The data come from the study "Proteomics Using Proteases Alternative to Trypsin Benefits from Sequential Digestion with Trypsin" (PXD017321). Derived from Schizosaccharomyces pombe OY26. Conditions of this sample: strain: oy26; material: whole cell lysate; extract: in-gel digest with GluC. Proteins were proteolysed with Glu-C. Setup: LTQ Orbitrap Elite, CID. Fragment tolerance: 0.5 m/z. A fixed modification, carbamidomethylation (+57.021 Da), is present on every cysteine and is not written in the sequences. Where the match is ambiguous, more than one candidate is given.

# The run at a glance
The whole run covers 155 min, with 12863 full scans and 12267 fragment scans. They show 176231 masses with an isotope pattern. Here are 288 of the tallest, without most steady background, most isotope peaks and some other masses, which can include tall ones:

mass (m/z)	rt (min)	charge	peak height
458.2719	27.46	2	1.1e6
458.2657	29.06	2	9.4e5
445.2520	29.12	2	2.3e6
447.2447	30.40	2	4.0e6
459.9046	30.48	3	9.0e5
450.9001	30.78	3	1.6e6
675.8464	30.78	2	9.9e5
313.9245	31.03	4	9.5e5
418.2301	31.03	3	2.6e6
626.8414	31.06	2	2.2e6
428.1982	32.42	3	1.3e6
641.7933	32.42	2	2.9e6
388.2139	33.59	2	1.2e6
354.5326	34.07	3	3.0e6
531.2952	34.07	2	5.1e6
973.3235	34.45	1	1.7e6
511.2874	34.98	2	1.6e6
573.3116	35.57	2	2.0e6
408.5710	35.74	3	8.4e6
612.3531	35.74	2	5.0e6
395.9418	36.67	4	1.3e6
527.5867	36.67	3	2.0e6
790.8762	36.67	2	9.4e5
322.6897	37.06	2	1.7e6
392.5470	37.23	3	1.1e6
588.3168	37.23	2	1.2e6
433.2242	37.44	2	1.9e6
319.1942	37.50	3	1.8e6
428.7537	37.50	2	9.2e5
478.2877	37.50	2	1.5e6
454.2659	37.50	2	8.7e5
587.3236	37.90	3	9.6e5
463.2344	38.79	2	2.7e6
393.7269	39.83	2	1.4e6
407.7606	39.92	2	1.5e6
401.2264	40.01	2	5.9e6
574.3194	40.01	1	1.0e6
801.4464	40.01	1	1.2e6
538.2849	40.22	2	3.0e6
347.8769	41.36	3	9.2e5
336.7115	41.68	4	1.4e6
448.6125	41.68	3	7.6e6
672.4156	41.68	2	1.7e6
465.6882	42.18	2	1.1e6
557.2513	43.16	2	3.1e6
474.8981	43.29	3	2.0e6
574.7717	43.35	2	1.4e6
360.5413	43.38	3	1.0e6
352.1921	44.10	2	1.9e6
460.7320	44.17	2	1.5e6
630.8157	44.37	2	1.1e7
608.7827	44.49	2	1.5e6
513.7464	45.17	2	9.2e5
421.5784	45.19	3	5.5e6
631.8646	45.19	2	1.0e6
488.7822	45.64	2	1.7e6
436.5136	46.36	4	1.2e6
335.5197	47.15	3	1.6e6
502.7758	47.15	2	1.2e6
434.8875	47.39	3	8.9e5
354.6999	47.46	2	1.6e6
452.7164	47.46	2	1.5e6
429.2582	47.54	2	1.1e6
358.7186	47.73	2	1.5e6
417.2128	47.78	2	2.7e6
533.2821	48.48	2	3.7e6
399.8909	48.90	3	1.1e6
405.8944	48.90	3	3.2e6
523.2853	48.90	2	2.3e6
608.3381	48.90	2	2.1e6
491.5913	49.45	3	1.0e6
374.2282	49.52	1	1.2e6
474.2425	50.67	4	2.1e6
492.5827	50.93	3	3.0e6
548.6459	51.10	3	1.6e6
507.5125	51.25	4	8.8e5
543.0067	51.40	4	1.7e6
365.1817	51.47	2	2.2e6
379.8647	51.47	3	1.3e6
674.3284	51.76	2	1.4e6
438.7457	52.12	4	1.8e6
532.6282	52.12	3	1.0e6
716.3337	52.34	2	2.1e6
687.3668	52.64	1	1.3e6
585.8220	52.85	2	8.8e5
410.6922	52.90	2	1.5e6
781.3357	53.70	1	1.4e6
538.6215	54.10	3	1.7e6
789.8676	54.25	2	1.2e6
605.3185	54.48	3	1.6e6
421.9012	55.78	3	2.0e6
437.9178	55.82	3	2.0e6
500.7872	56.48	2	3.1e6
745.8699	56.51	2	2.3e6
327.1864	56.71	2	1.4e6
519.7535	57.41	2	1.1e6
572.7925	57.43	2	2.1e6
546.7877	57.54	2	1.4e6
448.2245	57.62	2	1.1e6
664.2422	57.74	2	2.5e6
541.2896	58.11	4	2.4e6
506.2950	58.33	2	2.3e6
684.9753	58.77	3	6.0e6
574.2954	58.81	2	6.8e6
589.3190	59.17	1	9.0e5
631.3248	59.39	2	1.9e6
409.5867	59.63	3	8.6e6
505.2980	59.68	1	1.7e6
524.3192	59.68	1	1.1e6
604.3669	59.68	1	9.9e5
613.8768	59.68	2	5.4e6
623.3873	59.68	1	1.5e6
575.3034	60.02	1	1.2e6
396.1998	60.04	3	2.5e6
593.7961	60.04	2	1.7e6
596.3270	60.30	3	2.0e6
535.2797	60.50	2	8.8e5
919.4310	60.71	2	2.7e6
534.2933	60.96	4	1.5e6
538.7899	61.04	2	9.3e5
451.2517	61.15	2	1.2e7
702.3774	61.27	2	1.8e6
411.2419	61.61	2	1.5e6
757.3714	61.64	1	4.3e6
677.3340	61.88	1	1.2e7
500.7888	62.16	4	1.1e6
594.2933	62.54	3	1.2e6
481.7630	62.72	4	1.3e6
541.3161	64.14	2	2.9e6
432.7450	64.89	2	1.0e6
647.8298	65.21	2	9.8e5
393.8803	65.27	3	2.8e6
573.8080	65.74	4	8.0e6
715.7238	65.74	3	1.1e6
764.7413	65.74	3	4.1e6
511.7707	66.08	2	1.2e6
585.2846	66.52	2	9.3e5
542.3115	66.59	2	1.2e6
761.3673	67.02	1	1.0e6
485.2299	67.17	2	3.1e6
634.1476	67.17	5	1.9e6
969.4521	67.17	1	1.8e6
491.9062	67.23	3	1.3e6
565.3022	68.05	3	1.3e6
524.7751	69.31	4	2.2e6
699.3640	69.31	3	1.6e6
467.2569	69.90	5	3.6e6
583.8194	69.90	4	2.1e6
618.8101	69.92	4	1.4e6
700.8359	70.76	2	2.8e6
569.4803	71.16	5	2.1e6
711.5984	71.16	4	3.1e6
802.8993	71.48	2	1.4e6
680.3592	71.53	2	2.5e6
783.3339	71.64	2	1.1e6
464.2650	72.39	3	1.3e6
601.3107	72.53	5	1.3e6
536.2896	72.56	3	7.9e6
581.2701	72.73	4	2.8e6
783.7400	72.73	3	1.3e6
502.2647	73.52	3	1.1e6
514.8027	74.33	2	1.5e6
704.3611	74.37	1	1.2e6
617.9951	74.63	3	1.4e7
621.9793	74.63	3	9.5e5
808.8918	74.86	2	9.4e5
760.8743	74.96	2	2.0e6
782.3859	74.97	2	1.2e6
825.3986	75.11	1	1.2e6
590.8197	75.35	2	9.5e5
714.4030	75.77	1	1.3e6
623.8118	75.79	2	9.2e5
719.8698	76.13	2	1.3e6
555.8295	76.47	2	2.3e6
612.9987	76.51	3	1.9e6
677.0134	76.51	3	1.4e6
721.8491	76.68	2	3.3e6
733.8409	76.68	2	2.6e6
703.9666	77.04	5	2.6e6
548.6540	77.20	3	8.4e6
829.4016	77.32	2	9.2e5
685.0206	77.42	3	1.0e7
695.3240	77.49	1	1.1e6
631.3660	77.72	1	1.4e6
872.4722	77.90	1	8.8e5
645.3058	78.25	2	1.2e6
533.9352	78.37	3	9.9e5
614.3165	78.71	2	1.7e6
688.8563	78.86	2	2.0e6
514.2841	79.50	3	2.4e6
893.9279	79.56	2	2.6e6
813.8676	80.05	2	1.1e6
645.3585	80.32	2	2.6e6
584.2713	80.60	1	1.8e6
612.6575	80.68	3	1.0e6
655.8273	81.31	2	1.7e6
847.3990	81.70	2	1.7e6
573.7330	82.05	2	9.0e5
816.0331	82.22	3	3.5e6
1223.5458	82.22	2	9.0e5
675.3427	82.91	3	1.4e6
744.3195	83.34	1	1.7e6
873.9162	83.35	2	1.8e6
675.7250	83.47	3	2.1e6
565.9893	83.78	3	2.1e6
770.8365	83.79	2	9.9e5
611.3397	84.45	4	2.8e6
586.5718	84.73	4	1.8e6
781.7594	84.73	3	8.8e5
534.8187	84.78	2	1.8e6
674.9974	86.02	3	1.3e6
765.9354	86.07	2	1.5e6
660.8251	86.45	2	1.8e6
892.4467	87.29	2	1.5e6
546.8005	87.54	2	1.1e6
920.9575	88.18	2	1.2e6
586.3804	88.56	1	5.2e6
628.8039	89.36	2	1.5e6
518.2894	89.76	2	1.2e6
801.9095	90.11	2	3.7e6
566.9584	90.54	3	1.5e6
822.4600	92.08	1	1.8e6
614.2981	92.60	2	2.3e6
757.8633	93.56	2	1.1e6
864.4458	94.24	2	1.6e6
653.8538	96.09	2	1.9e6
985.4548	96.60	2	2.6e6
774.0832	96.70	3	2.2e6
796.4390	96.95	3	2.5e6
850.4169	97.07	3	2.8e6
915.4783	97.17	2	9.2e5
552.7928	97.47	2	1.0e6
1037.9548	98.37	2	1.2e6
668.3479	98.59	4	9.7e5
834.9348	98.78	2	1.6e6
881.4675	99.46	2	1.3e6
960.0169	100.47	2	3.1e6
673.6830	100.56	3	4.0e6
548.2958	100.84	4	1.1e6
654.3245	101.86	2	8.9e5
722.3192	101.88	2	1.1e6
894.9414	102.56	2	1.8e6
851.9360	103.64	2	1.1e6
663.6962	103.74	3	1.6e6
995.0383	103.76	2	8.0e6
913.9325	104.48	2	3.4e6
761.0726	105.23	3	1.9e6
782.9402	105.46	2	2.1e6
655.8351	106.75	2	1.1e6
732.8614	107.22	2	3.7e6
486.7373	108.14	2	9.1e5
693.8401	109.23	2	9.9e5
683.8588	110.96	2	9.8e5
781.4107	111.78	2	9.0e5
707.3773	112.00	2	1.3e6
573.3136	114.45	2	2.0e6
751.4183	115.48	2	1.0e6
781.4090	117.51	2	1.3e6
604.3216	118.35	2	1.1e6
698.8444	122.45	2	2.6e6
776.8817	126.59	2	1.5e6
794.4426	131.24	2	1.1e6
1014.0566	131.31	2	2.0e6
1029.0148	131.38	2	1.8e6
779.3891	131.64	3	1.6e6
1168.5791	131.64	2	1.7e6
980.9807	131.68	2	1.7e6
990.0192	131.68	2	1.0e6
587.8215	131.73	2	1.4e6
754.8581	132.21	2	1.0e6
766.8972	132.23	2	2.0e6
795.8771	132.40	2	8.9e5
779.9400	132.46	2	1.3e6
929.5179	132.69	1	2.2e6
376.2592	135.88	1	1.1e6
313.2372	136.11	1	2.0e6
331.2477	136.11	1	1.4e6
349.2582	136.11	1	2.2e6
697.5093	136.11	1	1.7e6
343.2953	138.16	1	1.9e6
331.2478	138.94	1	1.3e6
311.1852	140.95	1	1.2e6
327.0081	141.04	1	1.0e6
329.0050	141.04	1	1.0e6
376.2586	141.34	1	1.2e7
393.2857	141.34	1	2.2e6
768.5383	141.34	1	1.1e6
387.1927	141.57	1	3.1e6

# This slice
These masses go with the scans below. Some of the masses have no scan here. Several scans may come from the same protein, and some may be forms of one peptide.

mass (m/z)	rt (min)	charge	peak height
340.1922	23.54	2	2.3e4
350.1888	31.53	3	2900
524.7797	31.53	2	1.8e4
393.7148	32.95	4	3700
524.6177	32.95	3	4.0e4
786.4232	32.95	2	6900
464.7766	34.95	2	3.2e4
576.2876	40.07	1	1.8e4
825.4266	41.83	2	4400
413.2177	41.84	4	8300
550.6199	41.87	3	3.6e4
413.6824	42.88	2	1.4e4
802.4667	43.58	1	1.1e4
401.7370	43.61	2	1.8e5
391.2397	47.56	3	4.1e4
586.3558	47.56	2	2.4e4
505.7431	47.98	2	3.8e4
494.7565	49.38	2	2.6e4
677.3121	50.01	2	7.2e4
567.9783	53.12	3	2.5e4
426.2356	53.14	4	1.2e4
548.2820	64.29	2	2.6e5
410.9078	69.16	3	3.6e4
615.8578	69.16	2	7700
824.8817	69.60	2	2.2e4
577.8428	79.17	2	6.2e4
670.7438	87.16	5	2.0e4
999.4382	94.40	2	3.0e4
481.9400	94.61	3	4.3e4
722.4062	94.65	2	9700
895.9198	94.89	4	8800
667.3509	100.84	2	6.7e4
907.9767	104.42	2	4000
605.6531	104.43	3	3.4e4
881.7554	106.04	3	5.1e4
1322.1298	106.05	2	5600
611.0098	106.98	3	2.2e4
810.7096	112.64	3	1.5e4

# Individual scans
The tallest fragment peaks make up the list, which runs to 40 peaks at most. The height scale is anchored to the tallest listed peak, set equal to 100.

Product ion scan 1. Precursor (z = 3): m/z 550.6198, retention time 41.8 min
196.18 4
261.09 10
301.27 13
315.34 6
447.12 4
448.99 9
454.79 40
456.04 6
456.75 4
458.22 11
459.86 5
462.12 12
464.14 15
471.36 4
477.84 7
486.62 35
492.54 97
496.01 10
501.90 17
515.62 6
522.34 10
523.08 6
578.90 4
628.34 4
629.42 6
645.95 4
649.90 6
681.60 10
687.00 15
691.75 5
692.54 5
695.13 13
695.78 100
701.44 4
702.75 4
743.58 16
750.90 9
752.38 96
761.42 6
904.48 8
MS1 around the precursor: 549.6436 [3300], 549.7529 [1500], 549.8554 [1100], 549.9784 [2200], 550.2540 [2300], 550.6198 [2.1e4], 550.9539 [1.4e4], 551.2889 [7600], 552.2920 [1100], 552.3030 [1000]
Fragment matches: y2+ +LE (261.09), y14++ (761.42), b5+ (629.42), b5++ (315.34), b9++ (458.22), b10++ +K (522.34), b12++ +SC (645.95), b13++ +V (695.78), b13+++ (464.14), b14++ +L (752.38), b7+ or b14-NH3++ (743.58)
Interpretation: KRCAIGGTAKSCVLE (99%)
Source protein: Probable argininosuccinate lyase (argx, P50514)

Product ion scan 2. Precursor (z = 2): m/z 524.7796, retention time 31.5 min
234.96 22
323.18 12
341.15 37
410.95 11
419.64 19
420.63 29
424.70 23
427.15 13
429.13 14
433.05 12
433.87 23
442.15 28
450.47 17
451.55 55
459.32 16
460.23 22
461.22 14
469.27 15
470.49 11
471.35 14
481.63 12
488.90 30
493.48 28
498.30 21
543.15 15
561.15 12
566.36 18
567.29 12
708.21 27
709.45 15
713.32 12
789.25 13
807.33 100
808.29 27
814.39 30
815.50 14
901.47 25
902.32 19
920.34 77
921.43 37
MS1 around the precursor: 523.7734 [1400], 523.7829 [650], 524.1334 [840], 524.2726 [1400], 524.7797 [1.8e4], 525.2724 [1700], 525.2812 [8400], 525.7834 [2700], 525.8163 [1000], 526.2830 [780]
Fragment matches: y2+ +SE (234.96), y6+ (708.21), y7+ +V (807.33), y8+ +L (920.34), b3+ +KLV (341.15), b4+ +K (469.27), b6+ +DE (713.32), b7+ +T (814.39), b8+ +S (901.47), y7-H2O+ (789.25), b3-H2O+ (323.18), b5-H2O+ (566.36), y7+ iso1 (808.29), b7+ iso1 (815.50), y8+ iso1 (921.43)
Interpretation: KLVKDETSE (99%)
Source protein: Probable assembly chaperone of rpl4 (SPBC16D10.01c, Q1MTN8)

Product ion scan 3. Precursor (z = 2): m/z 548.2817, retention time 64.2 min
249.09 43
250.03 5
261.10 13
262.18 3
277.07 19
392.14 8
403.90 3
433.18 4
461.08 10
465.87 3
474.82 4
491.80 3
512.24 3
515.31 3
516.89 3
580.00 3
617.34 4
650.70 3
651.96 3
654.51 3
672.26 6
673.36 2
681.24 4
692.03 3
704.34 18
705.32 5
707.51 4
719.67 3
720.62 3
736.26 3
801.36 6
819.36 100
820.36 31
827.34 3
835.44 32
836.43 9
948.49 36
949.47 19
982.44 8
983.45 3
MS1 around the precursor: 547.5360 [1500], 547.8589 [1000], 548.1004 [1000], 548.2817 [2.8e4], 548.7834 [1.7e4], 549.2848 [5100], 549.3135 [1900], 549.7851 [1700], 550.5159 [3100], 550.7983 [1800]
Fragment matches: y2+ +LE (261.10), y5+ +KEV (617.34), y6+ +S (704.34), y7+ +D (819.36), y8+ +Y (982.44), y8++ (491.80), b2+ +LY (277.07), b3+ +D (392.14), b6+ +SKE (736.26), b7+ +V (835.44), b8+ +L (948.49), y7-H2O+ (801.36), b4-H2O+ (461.08), a2+ (249.09), y6+ iso1 (705.32), y7+ iso1 (820.36), b7+ iso1 (836.43), b8+ iso1 (949.47), y8+ iso1 (983.45)
Interpretation: LYDSKEVLE (99%)
Source protein: Uncharacterized protein C21B10.08c (SPBC21B10.08c, P78833)

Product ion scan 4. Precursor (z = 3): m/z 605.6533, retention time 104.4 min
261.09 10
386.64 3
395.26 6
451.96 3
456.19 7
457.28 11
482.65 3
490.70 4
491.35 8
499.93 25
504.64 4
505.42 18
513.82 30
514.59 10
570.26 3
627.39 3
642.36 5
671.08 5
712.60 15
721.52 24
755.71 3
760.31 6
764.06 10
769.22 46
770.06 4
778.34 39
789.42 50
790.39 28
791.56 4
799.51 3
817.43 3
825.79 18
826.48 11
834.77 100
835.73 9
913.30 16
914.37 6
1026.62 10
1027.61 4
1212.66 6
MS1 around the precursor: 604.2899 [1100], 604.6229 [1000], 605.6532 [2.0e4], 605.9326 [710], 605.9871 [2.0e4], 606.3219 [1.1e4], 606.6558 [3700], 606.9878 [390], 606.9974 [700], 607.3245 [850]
Fragment matches: y2+ +LE (261.09), y6+ (789.42), y6++ (395.26), y7++ +L (451.96), b5+ (627.39), b7+ +GD (799.51), b8+ +N (913.30), b9+ +L (1026.62), b9++ (513.82), b10+ +W (1212.66), b11++ +K (671.08), b12++ +T (721.52), b13++ +I (778.34), b14++ +L (834.77), y8-H2O++ (499.93), y11-H2O++ (642.36), b9-H2O++ (504.64), b12-H2O++ (712.60), b8++ or y4-H2O+ (457.28), b14-H2O++ or b14-NH3++ (825.79), y6+ iso1 (790.39), b8+ iso1 (914.37), b9+ iso1 (1027.61)
Interpretation: NVHYLGDNLWKTILE (99%)
Source protein: Translation machinery-associated protein 20 (tma20, P87313)

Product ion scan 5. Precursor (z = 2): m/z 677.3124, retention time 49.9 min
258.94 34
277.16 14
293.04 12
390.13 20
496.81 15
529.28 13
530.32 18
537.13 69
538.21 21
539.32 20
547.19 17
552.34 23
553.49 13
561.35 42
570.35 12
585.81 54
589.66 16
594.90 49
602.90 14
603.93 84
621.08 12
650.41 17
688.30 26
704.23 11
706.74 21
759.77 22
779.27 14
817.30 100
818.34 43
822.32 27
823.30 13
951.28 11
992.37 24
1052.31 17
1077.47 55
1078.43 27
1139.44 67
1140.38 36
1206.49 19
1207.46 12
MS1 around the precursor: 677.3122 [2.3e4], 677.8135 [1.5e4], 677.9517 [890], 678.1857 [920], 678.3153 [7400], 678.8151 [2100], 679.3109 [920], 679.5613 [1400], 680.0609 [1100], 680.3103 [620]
Fragment matches: y2+ +EE (277.16), y4+ +PY (537.13), y6+ +RE (822.32), y7+ +E (951.28), y8+ +T (1052.31), y9+ +S (1139.44), y9++ (570.35), b6+ (688.30), b7+ +E (817.30), b9+ +PY (1077.47), b10+ +E (1206.49), b10++ (603.93), y9-H2O++ (561.35), y4+ iso1 (538.21), b7+ iso1 (818.34), y6+ iso1 (823.30), b9+ iso1 (1078.43), y9+ iso1 (1140.38), b10+ iso1 (1207.46)
Interpretation: LTSTEREPYEE (99%)
Source protein: Non-histone chromosomal protein 6 (nhp6, P87057)

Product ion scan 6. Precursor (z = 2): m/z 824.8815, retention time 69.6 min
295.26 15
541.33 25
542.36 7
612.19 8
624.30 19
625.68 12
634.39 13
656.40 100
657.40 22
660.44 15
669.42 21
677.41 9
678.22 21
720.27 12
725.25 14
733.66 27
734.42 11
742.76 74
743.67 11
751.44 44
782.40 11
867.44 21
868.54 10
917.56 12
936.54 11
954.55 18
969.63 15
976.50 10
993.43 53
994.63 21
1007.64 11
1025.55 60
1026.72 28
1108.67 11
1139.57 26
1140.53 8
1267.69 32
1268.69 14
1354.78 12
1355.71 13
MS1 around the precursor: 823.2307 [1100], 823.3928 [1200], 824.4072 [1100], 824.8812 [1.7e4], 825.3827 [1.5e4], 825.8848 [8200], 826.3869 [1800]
Fragment matches: y2+ +FE (295.26), y5+ +NQS (624.30), y7+ +SA (782.40), y9+ +PN (993.43), b5+ (541.33), b6+ +D (656.40), b8+ +PN (867.44), b9+ +S (954.55), b10+ +A (1025.55), b11+ +N (1139.57), b12+ +Q (1267.69), b12++ (634.39), b13+ +S (1354.78), b14++ +F (751.44), y6-H2O+ (677.41), y9-NH3+ (976.50), b9-H2O+ (936.54), y6-NH3+ or b13++ (678.22), b5+ iso1 (542.36), b6+ iso1 (657.40), b8+ iso1 (868.54), y9+ iso1 (994.63), b10+ iso1 (1026.72), b11+ iso1 (1140.53), b12+ iso1 (1268.69)
Interpretation: GLRVDDPNSANQSFE (99%)
Source protein: Protein BZZ1 (bzz1, Q09746)

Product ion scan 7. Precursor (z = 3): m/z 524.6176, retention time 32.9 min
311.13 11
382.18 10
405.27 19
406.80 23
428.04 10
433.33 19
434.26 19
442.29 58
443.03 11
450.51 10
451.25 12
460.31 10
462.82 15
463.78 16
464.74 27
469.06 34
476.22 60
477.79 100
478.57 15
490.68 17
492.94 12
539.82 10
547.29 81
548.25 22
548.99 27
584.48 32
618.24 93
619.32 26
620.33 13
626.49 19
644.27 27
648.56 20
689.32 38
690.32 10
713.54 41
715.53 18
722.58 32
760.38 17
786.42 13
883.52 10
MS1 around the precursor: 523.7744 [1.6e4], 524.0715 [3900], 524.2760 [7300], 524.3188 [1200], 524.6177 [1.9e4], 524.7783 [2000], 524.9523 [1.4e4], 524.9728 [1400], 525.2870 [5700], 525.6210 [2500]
Fragment matches: y3+ +KEE (405.27), y4+ +A (476.22), y5+ +A (547.29), y6+ +A (618.24), y7+ +A (689.32), y8+ +A (760.38), y10++ +PA (464.74), y16++ (722.58), b7+ (644.27), b9++ +PA (406.80), b10+ +A (883.52), b10++ (442.29), b11++ +A (477.79), b13++ +AA (548.99), b14++ +A (584.48), b15++ +K (648.56), b13-H2O++ (539.82), y5+ iso1 (548.25), y6+ iso1 (619.32), y7+ iso1 (690.32)
Interpretation: KTGKASAPAAAAAAKEE (99%)
Source protein: Non-histone chromosomal protein 6 (nhp6, P87057)

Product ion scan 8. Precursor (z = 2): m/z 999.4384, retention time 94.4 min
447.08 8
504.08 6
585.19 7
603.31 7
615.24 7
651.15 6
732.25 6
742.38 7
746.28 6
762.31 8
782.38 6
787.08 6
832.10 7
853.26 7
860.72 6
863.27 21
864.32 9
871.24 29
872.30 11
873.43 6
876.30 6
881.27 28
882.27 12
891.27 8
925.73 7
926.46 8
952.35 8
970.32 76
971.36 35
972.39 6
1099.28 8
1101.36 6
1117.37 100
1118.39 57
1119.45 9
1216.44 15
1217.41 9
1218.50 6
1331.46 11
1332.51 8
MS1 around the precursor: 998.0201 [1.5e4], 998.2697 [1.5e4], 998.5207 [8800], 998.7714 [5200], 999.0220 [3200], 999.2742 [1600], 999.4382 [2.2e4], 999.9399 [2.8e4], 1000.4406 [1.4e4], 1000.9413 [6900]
Fragment matches: nothing assigned
Interpretation: unidentified

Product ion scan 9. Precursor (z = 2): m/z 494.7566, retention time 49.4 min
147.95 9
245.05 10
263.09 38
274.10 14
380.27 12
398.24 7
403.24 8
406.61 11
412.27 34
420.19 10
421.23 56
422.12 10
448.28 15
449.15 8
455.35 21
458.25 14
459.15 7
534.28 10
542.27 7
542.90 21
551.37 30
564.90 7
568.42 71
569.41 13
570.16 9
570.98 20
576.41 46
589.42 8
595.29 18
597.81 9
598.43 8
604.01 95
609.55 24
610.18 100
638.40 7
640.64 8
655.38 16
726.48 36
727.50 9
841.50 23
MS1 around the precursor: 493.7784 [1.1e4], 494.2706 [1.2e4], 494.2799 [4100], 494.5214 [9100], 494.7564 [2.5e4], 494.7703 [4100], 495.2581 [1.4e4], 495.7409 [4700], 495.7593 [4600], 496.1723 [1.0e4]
Fragment matches: y2+ +DE (263.09), y4+ +SA (421.23), y5+ +I (534.28), b4+ (455.35), b5+ +I (568.42), b6+ +S (655.38), b7+ +A (726.48), b8+ +D (841.50), y2-H2O+ (245.05), y4-H2O+ (403.24), b5-NH3+ (551.37), b6-NH3+ (638.40), y4+ iso1 (422.12), b5+ iso1 (569.41), b7+ iso1 (727.50)
Interpretation: QRGIISADE (99%)
Source protein: Probable argininosuccinate lyase (argx, P50514)

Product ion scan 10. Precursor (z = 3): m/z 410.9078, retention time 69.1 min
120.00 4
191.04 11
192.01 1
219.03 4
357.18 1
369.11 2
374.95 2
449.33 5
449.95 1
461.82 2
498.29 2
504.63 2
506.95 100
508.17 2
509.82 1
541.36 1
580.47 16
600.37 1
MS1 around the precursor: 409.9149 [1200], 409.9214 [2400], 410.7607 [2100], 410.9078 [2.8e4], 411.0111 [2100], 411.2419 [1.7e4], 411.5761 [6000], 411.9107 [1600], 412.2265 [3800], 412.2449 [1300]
Fragment matches: y5+ (600.37), y8++ +ALI (449.33), y9++ +D (506.95), y10++ +F (580.47), b2+ +AF (219.03), a2+ (191.04), F immonium (120.00)
Interpretation: AFDALIVKKPE (99%)
Source protein: Cytochrome b-c1 complex subunit 7 (qcr7, O74533)

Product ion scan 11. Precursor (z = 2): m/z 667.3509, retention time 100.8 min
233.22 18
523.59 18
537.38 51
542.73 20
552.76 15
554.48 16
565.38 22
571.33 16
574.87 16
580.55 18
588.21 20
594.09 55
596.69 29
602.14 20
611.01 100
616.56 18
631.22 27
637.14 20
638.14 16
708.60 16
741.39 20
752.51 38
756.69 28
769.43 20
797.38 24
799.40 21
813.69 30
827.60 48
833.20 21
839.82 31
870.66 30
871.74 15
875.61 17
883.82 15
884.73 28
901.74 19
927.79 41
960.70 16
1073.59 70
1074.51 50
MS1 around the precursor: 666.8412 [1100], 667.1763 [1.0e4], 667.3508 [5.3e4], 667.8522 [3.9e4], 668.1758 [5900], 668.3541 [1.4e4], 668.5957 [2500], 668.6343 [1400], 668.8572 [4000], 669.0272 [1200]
Fragment matches: nothing assigned
Interpretation: none found

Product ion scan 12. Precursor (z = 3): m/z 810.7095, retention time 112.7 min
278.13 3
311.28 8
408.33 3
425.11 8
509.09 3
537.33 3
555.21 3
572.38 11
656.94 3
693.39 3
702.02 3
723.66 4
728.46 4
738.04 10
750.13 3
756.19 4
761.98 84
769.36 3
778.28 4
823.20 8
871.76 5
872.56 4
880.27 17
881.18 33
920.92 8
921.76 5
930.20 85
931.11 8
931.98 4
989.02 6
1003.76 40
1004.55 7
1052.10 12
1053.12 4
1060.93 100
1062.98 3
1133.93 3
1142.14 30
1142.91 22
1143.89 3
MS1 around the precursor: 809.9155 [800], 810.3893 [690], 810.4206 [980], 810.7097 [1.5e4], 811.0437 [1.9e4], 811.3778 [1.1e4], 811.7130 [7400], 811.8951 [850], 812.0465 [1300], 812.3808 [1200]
Fragment matches: y2+ +YE (311.28), y3+ +N (425.11), y4+ +F (572.38), b6+ (728.46), b12++ (738.04), b14++ +VA (823.20), b15++ +D (880.27), b16++ +V (930.20), b17++ +F (1003.76), b18++ +N (1060.93), b19++ +Y (1142.14), b19+++ (761.98), y3-NH3+ (408.33), y4-NH3+ (555.21), y6-NH3+ (769.36)
Interpretation: DFKSLHPLYEEDVADVFNYE (90%)
Source protein: Probable argininosuccinate lyase (argx, P50514)

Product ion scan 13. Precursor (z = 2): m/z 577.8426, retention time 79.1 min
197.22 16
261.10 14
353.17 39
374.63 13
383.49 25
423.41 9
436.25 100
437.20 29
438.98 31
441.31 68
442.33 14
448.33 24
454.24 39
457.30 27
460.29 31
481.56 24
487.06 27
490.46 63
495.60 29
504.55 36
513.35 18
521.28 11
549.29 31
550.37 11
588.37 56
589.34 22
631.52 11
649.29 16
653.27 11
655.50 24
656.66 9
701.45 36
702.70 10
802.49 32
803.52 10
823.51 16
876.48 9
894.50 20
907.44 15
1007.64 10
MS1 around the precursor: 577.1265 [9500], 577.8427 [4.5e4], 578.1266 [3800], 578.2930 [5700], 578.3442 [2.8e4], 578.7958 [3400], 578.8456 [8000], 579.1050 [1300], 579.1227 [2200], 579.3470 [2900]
Fragment matches: y2+ +LE (261.10), y4+ +KA (460.29), y5+ +K (588.37), y6+ +I (701.45), y7+ +T (802.49), b3+ +[-17.0265]-QIQ (353.17), b4+ +T (454.24), b7+ +IKK (823.51), b8+ +A (894.50), b9+ +L (1007.64), b9++ (504.55), y9-H2O++ (513.35), b4-H2O+ (436.25), b5-H2O+ (549.29), b8-H2O+ (876.48), a2+ (197.22), b5-H2O+ iso1 (550.37), y5+ iso1 (589.34), y7+ iso1 (803.52)
Interpretation: [-17.0265]-QIQTIKKALE (99%)
Source protein: Probable argininosuccinate lyase (argx, P50514)

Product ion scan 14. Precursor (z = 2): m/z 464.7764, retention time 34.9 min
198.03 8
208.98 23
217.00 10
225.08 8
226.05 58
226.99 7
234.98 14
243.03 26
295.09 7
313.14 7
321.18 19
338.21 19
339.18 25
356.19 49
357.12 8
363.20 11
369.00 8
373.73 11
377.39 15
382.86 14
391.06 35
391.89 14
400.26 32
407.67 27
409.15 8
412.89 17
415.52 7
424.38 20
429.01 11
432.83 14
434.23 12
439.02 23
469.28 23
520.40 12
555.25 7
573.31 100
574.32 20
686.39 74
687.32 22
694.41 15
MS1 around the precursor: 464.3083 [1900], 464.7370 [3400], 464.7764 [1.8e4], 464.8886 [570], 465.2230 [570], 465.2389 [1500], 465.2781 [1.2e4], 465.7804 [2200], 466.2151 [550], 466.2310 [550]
Fragment matches: y2+ +SE (234.98), y3+ +K (363.20), y5+ +LP (573.31), y6+ +I (686.39), b2+ +NK (243.03), b3+ +I (356.19), b4+ +L (469.28), b6+ +PK (694.41), y5-H2O+ (555.25), b2-H2O+ (225.08), b2-NH3+ (226.05), b3-H2O+ (338.21), b3-NH3+ (339.18), b3+ iso1 (357.12), y5+ iso1 (574.32), y6+ iso1 (687.32)
Interpretation: NKILPKSE (99%)
Source protein: Cytochrome b-c1 complex subunit 7 (qcr7, O74533)

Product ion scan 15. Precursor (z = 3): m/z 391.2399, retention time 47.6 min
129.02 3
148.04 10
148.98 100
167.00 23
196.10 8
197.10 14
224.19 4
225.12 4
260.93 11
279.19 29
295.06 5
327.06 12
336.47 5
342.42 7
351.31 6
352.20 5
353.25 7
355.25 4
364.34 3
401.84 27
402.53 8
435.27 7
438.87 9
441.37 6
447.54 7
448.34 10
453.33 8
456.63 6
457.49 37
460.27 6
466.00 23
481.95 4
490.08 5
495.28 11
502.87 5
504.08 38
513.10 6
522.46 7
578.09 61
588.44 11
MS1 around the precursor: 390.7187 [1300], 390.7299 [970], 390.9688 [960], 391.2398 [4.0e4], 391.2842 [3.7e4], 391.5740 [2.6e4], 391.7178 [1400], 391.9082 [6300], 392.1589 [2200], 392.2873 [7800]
Compared with scan 13, the neutral mass is about 17.03 Da heavier. Recurring here: scan 13's y2+, y4+ and y5+.
Fragment matches: y1+ +E (148.04), y2+ +L (260.93), y4+ +KA (460.27), y5+ +K (588.44), y5+++ (197.10), y6++ +I (351.31), y7++ +T (401.84), y8++ +Q (466.00), y9++ +I (522.46), b2-H2O+ (224.19), b2-NH3+ (225.12), b3-NH3+ (353.25), b4-H2O+ (453.33), b9-H2O++ (504.08)
Interpretation: QIQTIKKALE (99%)
Source protein: Probable argininosuccinate lyase (argx, P50514)

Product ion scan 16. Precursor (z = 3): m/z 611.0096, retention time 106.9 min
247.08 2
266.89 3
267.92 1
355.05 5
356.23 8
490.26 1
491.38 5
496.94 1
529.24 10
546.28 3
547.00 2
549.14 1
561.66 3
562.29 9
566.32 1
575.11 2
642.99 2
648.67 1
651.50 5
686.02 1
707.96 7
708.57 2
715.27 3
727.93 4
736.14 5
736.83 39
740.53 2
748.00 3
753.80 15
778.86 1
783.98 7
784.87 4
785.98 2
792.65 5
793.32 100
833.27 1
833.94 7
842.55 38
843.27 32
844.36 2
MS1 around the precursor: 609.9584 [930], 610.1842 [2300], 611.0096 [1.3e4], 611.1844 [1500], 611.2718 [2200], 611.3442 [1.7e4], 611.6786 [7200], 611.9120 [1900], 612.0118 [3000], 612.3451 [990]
Fragment matches: y2+ +VE (247.08), b9++ (546.28), b11++ +PI (651.50), b12++ +L (707.96), b13++ +G (736.83), b14++ +L (793.32), b15++ +V (842.55), b15+++ (562.29), b14-H2O++ (783.98), b14+++ or y14-H2O+++ (529.24)
Interpretation: IDFCRKASIPILGLVE (99%)
Source protein: Cytosolic Fe-S cluster assembly factor nbp35 (nbp35, O94442)

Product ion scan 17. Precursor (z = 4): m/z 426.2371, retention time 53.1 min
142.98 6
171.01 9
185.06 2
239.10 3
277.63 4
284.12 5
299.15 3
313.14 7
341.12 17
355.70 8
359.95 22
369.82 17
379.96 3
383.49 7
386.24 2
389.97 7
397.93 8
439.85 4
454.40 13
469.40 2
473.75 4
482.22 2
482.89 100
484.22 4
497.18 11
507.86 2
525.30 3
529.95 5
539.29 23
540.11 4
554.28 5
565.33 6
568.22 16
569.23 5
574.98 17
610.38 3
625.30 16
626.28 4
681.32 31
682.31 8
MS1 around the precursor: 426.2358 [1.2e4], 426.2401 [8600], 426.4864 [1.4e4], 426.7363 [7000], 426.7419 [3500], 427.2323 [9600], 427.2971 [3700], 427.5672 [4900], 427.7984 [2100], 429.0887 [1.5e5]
Fragment matches: y5+ (565.33), y8++ +LTK (454.40), y9++ +G (482.89), y10++ +I (539.29), y10+++ (359.95), y11++ +A (574.98), y12++ +A (610.38), b4+ (386.24), b6+ +PA (554.28), b7+ +A (625.30), b8++ +I (369.82), b7+ iso1 (626.28)
Interpretation: GKEAPAAIGLTKMSAKE (99%)
Source protein: Translation machinery-associated protein 20 (tma20, P87313)

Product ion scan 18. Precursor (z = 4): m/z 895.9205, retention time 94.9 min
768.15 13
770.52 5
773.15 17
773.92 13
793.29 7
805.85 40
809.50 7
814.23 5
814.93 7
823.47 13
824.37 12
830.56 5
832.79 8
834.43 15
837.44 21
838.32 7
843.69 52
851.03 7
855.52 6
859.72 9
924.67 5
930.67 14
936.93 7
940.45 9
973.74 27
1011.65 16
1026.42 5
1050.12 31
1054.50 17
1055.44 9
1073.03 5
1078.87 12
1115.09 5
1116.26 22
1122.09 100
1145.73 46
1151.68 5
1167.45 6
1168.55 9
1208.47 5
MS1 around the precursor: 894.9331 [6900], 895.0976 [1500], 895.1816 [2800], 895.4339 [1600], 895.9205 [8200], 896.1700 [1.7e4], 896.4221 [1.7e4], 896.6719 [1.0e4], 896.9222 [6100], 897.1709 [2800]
Fragment matches: nothing assigned
Interpretation: no peptide assigned

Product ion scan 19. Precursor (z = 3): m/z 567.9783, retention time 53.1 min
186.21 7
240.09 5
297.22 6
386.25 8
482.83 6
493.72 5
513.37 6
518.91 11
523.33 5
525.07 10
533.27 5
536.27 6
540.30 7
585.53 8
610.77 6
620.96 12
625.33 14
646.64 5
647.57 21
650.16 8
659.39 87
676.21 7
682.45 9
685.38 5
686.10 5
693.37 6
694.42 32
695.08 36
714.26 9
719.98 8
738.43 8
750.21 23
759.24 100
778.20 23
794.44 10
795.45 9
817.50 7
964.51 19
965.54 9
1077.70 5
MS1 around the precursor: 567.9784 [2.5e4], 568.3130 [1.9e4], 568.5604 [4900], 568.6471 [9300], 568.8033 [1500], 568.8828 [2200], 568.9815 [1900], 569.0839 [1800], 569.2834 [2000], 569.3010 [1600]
Same neutral mass as scan 17, at another charge and at about the same time. Recurring here: scan 17's b4+, b7+ and y9++.
Fragment matches: y6+ (693.37), y7+ +T (794.44), y9+ +GL (964.51), y9++ (482.83), y10+ +I (1077.70), y14++ (694.42), y15++ +E (759.24), b2+ +GK (186.21), b4+ +EA (386.25), b7+ +PAA (625.33), b8+ +I (738.43), b15++ (714.26), b16++ +K (778.20), y14-H2O++ (685.38), b6-H2O+ (536.27), y9+ iso1 (965.54)
Interpretation: GKEAPAAIGLTKMSAKE (99%)
Source protein: Translation machinery-associated protein 20 (tma20, P87313)

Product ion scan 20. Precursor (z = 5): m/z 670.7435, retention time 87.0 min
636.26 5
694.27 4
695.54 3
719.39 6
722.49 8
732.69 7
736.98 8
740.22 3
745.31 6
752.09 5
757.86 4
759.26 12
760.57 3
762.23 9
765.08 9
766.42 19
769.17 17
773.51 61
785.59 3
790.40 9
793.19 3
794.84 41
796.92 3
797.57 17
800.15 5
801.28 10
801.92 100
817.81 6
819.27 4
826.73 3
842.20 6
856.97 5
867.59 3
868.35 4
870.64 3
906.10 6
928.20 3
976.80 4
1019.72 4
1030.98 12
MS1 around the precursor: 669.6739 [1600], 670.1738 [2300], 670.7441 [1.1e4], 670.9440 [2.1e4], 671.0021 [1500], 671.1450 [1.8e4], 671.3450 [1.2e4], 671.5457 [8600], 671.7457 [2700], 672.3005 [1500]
Fragment matches: b6+ (694.27), b7-H2O+ (773.51)
Interpretation: HVLKSEPFTKTYYFARDAKNPDYIFGLE (55%)
Source protein: Uncharacterized protein C21B10.08c (SPBC21B10.08c, P78833), if the peptide is right

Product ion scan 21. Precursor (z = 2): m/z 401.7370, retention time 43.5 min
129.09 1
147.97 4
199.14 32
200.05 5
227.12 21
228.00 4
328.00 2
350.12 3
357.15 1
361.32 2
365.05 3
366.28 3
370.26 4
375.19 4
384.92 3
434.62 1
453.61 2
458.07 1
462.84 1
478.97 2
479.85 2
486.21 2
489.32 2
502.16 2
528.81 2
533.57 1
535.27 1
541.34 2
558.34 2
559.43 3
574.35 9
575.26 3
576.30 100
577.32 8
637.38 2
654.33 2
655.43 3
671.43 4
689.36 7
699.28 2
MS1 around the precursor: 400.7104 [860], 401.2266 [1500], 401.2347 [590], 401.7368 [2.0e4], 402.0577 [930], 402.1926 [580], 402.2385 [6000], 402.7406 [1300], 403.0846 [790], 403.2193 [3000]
Fragment matches: y1+ +E (147.97), y5+ (576.30), y6+ +L (689.36), b2+ +LL (227.12), b5+ +SKV (541.34), b6+ +N (655.43), y5-H2O+ (558.34), y6-H2O+ (671.43), b6-H2O+ (637.38), a2+ (199.14), y5+ iso1 (577.32)
Interpretation: LLSKVNE (99%)
Source protein: Uncharacterized protein C21B10.08c (SPBC21B10.08c, P78833) (or a close relative)

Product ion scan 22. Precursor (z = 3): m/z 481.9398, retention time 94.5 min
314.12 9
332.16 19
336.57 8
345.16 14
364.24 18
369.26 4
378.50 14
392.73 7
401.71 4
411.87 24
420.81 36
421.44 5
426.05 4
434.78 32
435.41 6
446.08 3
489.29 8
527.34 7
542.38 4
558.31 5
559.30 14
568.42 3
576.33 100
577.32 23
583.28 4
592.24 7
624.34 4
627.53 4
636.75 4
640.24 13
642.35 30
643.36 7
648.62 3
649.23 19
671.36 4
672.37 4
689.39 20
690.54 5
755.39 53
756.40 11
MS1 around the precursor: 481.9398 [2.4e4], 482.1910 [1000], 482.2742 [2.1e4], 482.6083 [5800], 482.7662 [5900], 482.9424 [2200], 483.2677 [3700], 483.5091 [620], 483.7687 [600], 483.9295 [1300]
Fragment matches: y4+ (489.29), y5+ +S (576.33), y6+ +L (689.39), y6++ (345.16), y7++ +L (401.71), b5+ (527.34), b6+ +D (642.35), b7+ +L (755.39), b7++ (378.50), b8++ +L (434.78), b10++ +SK (542.38), b12++ +VN (649.23), y5-H2O+ (558.31), y5-NH3+ (559.30), y6-H2O+ (671.36), b6-H2O+ (624.34), y5+ iso1 (577.32), b6+ iso1 (643.36), y6+ iso1 (690.54), b7+ iso1 (756.40)
Interpretation: GDKILDLLSKVNE (99%)
Source protein: Uncharacterized protein C21B10.08c (SPBC21B10.08c, P78833)

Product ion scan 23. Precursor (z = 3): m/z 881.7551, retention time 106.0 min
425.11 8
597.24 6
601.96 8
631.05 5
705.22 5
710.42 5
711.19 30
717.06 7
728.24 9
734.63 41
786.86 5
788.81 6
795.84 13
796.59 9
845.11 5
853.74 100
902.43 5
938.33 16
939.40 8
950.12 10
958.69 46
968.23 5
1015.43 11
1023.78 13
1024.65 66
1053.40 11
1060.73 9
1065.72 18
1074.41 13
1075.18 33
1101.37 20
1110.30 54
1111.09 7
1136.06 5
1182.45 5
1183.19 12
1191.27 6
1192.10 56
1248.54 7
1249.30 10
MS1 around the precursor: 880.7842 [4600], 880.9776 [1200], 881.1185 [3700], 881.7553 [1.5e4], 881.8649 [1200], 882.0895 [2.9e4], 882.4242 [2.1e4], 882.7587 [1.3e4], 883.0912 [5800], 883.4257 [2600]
Fragment matches: y3+ +YNE (425.11), y5+ +TA (597.24), y6+ +M (728.24), y8+ +PL (938.33), y9+ +D (1053.40), b11++ (631.05), b15++ (795.84), b16++ +D (853.74), b17+++ +P (601.96), b18++ +L (958.69), b19++ +M (1023.78), b20++ +T (1074.41), b21++ +A (1110.30), b23++ +YN (1248.54), y6-NH3+ (711.19), b15-H2O++ (786.86), b20-H2O++ (1065.72), b22-H2O++ (1182.45), b19-NH3++ or b19-H2O++ (1015.43), b21-H2O++ or b21-NH3++ (1101.37)
Interpretation: [+42.0106]-ASSQKLWGGRFTGATDPLMTAYNE (90%)
Source protein: Probable argininosuccinate lyase (argx, P50514)

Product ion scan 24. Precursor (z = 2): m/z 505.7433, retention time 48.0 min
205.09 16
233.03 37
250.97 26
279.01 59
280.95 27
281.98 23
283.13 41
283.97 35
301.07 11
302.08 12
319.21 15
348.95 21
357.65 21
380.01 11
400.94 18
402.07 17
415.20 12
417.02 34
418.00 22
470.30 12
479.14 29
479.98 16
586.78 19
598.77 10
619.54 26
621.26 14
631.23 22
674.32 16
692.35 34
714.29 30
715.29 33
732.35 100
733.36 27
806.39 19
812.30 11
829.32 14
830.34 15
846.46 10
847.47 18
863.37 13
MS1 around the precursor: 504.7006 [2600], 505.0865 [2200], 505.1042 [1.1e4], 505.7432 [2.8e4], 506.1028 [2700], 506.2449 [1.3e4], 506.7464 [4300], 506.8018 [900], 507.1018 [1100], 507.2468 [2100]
Fragment matches: y2+ +GE (205.09), y3+ +N (319.21), y6+ +KLA (631.23), y7+ +T (732.35), y8+ +D (847.47), b2+ +YD (279.01), b3+ +T (380.01), b5+ +KL (621.26), b6+ +A (692.35), b7+ +N (806.39), b8+ +G (863.37), y3-H2O+ (301.07), y3-NH3+ (302.08), y7-NH3+ (715.29), y8-NH3+ (830.34), b6-H2O+ (674.32), b8-NH3+ (846.46), y7+ iso1 (733.36)
Interpretation: YDTKLANGE (99%)
Source protein: Non-histone chromosomal protein 6 (nhp6, P87057)

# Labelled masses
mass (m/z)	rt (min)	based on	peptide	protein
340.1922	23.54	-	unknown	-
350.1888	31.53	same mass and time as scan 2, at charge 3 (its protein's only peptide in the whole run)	KLVKDETSE	SPBC16D10.01c (rests on one peptide)
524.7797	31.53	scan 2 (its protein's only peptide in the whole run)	KLVKDETSE	SPBC16D10.01c (rests on one peptide)
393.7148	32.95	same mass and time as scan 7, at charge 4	KTGKASAPAAAAAAKEE	nhp6
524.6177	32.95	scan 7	KTGKASAPAAAAAAKEE	nhp6
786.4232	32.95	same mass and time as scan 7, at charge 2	KTGKASAPAAAAAAKEE	nhp6
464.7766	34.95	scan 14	NKILPKSE	qcr7
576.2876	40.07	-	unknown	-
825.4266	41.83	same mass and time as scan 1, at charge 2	KRCAIGGTAKSCVLE	argx
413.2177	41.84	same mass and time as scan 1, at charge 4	KRCAIGGTAKSCVLE	argx
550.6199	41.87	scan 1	KRCAIGGTAKSCVLE	argx
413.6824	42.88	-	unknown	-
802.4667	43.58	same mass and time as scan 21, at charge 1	LLSKVNE	SPBC21B10.08c (or a close relative)
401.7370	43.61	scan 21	LLSKVNE	SPBC21B10.08c (or a close relative)
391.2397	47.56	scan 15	QIQTIKKALE	argx
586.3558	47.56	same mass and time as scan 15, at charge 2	QIQTIKKALE	argx
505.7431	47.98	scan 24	YDTKLANGE	nhp6
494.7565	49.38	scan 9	QRGIISADE	argx
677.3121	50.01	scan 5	LTSTEREPYEE	nhp6
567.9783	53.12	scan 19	GKEAPAAIGLTKMSAKE	tma20
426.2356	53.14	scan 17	GKEAPAAIGLTKMSAKE	tma20
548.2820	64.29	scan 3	LYDSKEVLE	SPBC21B10.08c
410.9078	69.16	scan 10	AFDALIVKKPE	qcr7
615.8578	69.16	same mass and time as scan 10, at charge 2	AFDALIVKKPE	qcr7
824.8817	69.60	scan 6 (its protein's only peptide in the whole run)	GLRVDDPNSANQSFE	bzz1 (rests on one peptide)
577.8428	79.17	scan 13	[-17.0265]-QIQTIKKALE	argx
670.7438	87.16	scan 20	HVLKSEPFTKTYYFARDAKNPDYIFGLE (uncertain)	SPBC21B10.08c, if the peptide is right
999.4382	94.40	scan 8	unknown	-
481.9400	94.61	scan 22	GDKILDLLSKVNE	SPBC21B10.08c
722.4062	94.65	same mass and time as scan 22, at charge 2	GDKILDLLSKVNE	SPBC21B10.08c
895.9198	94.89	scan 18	unknown	-
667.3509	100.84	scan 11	unknown	-
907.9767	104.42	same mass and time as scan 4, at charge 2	NVHYLGDNLWKTILE	tma20
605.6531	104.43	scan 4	NVHYLGDNLWKTILE	tma20
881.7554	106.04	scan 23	[+42.0106]-ASSQKLWGGRFTGATDPLMTAYNE	argx
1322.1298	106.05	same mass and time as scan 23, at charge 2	[+42.0106]-ASSQKLWGGRFTGATDPLMTAYNE	argx
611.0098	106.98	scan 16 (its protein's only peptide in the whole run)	IDFCRKASIPILGLVE	nbp35 (rests on one peptide)
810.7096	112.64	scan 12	DFKSLHPLYEEDVADVFNYE	argx

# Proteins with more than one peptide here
- Scans 1, 9, 12, 13, 15 and 23: 5 peptides of Probable argininosuccinate lyase (argx, P50514). These scans cover residues 2-25, 50-58, 412-431 and 436-460 of its 460 residues.
- Scans 3, 21 and 22: 3 peptides of Uncharacterized protein C21B10.08c (SPBC21B10.08c, P78833). These scans cover residues 21-33 and 62-70 of its 198 residues. 1 of the peptides could also come from a close relative. Scan 20 may belong here too.
- Scans 4, 17 and 19: 2 peptides of Translation machinery-associated protein 20 (tma20, P87313). These scans cover residues 139-155 and 167-181 of its 181 residues.
- Scans 5, 7 and 24: 3 peptides of Non-histone chromosomal protein 6 (nhp6, P87057). These scans cover residues 57-67 and 83-108 of its 108 residues.
- Scans 10 and 14: 2 peptides of Cytochrome b-c1 complex subunit 7 (qcr7, O74533). These scans cover residues 80-87 and 114-124 of its 137 residues.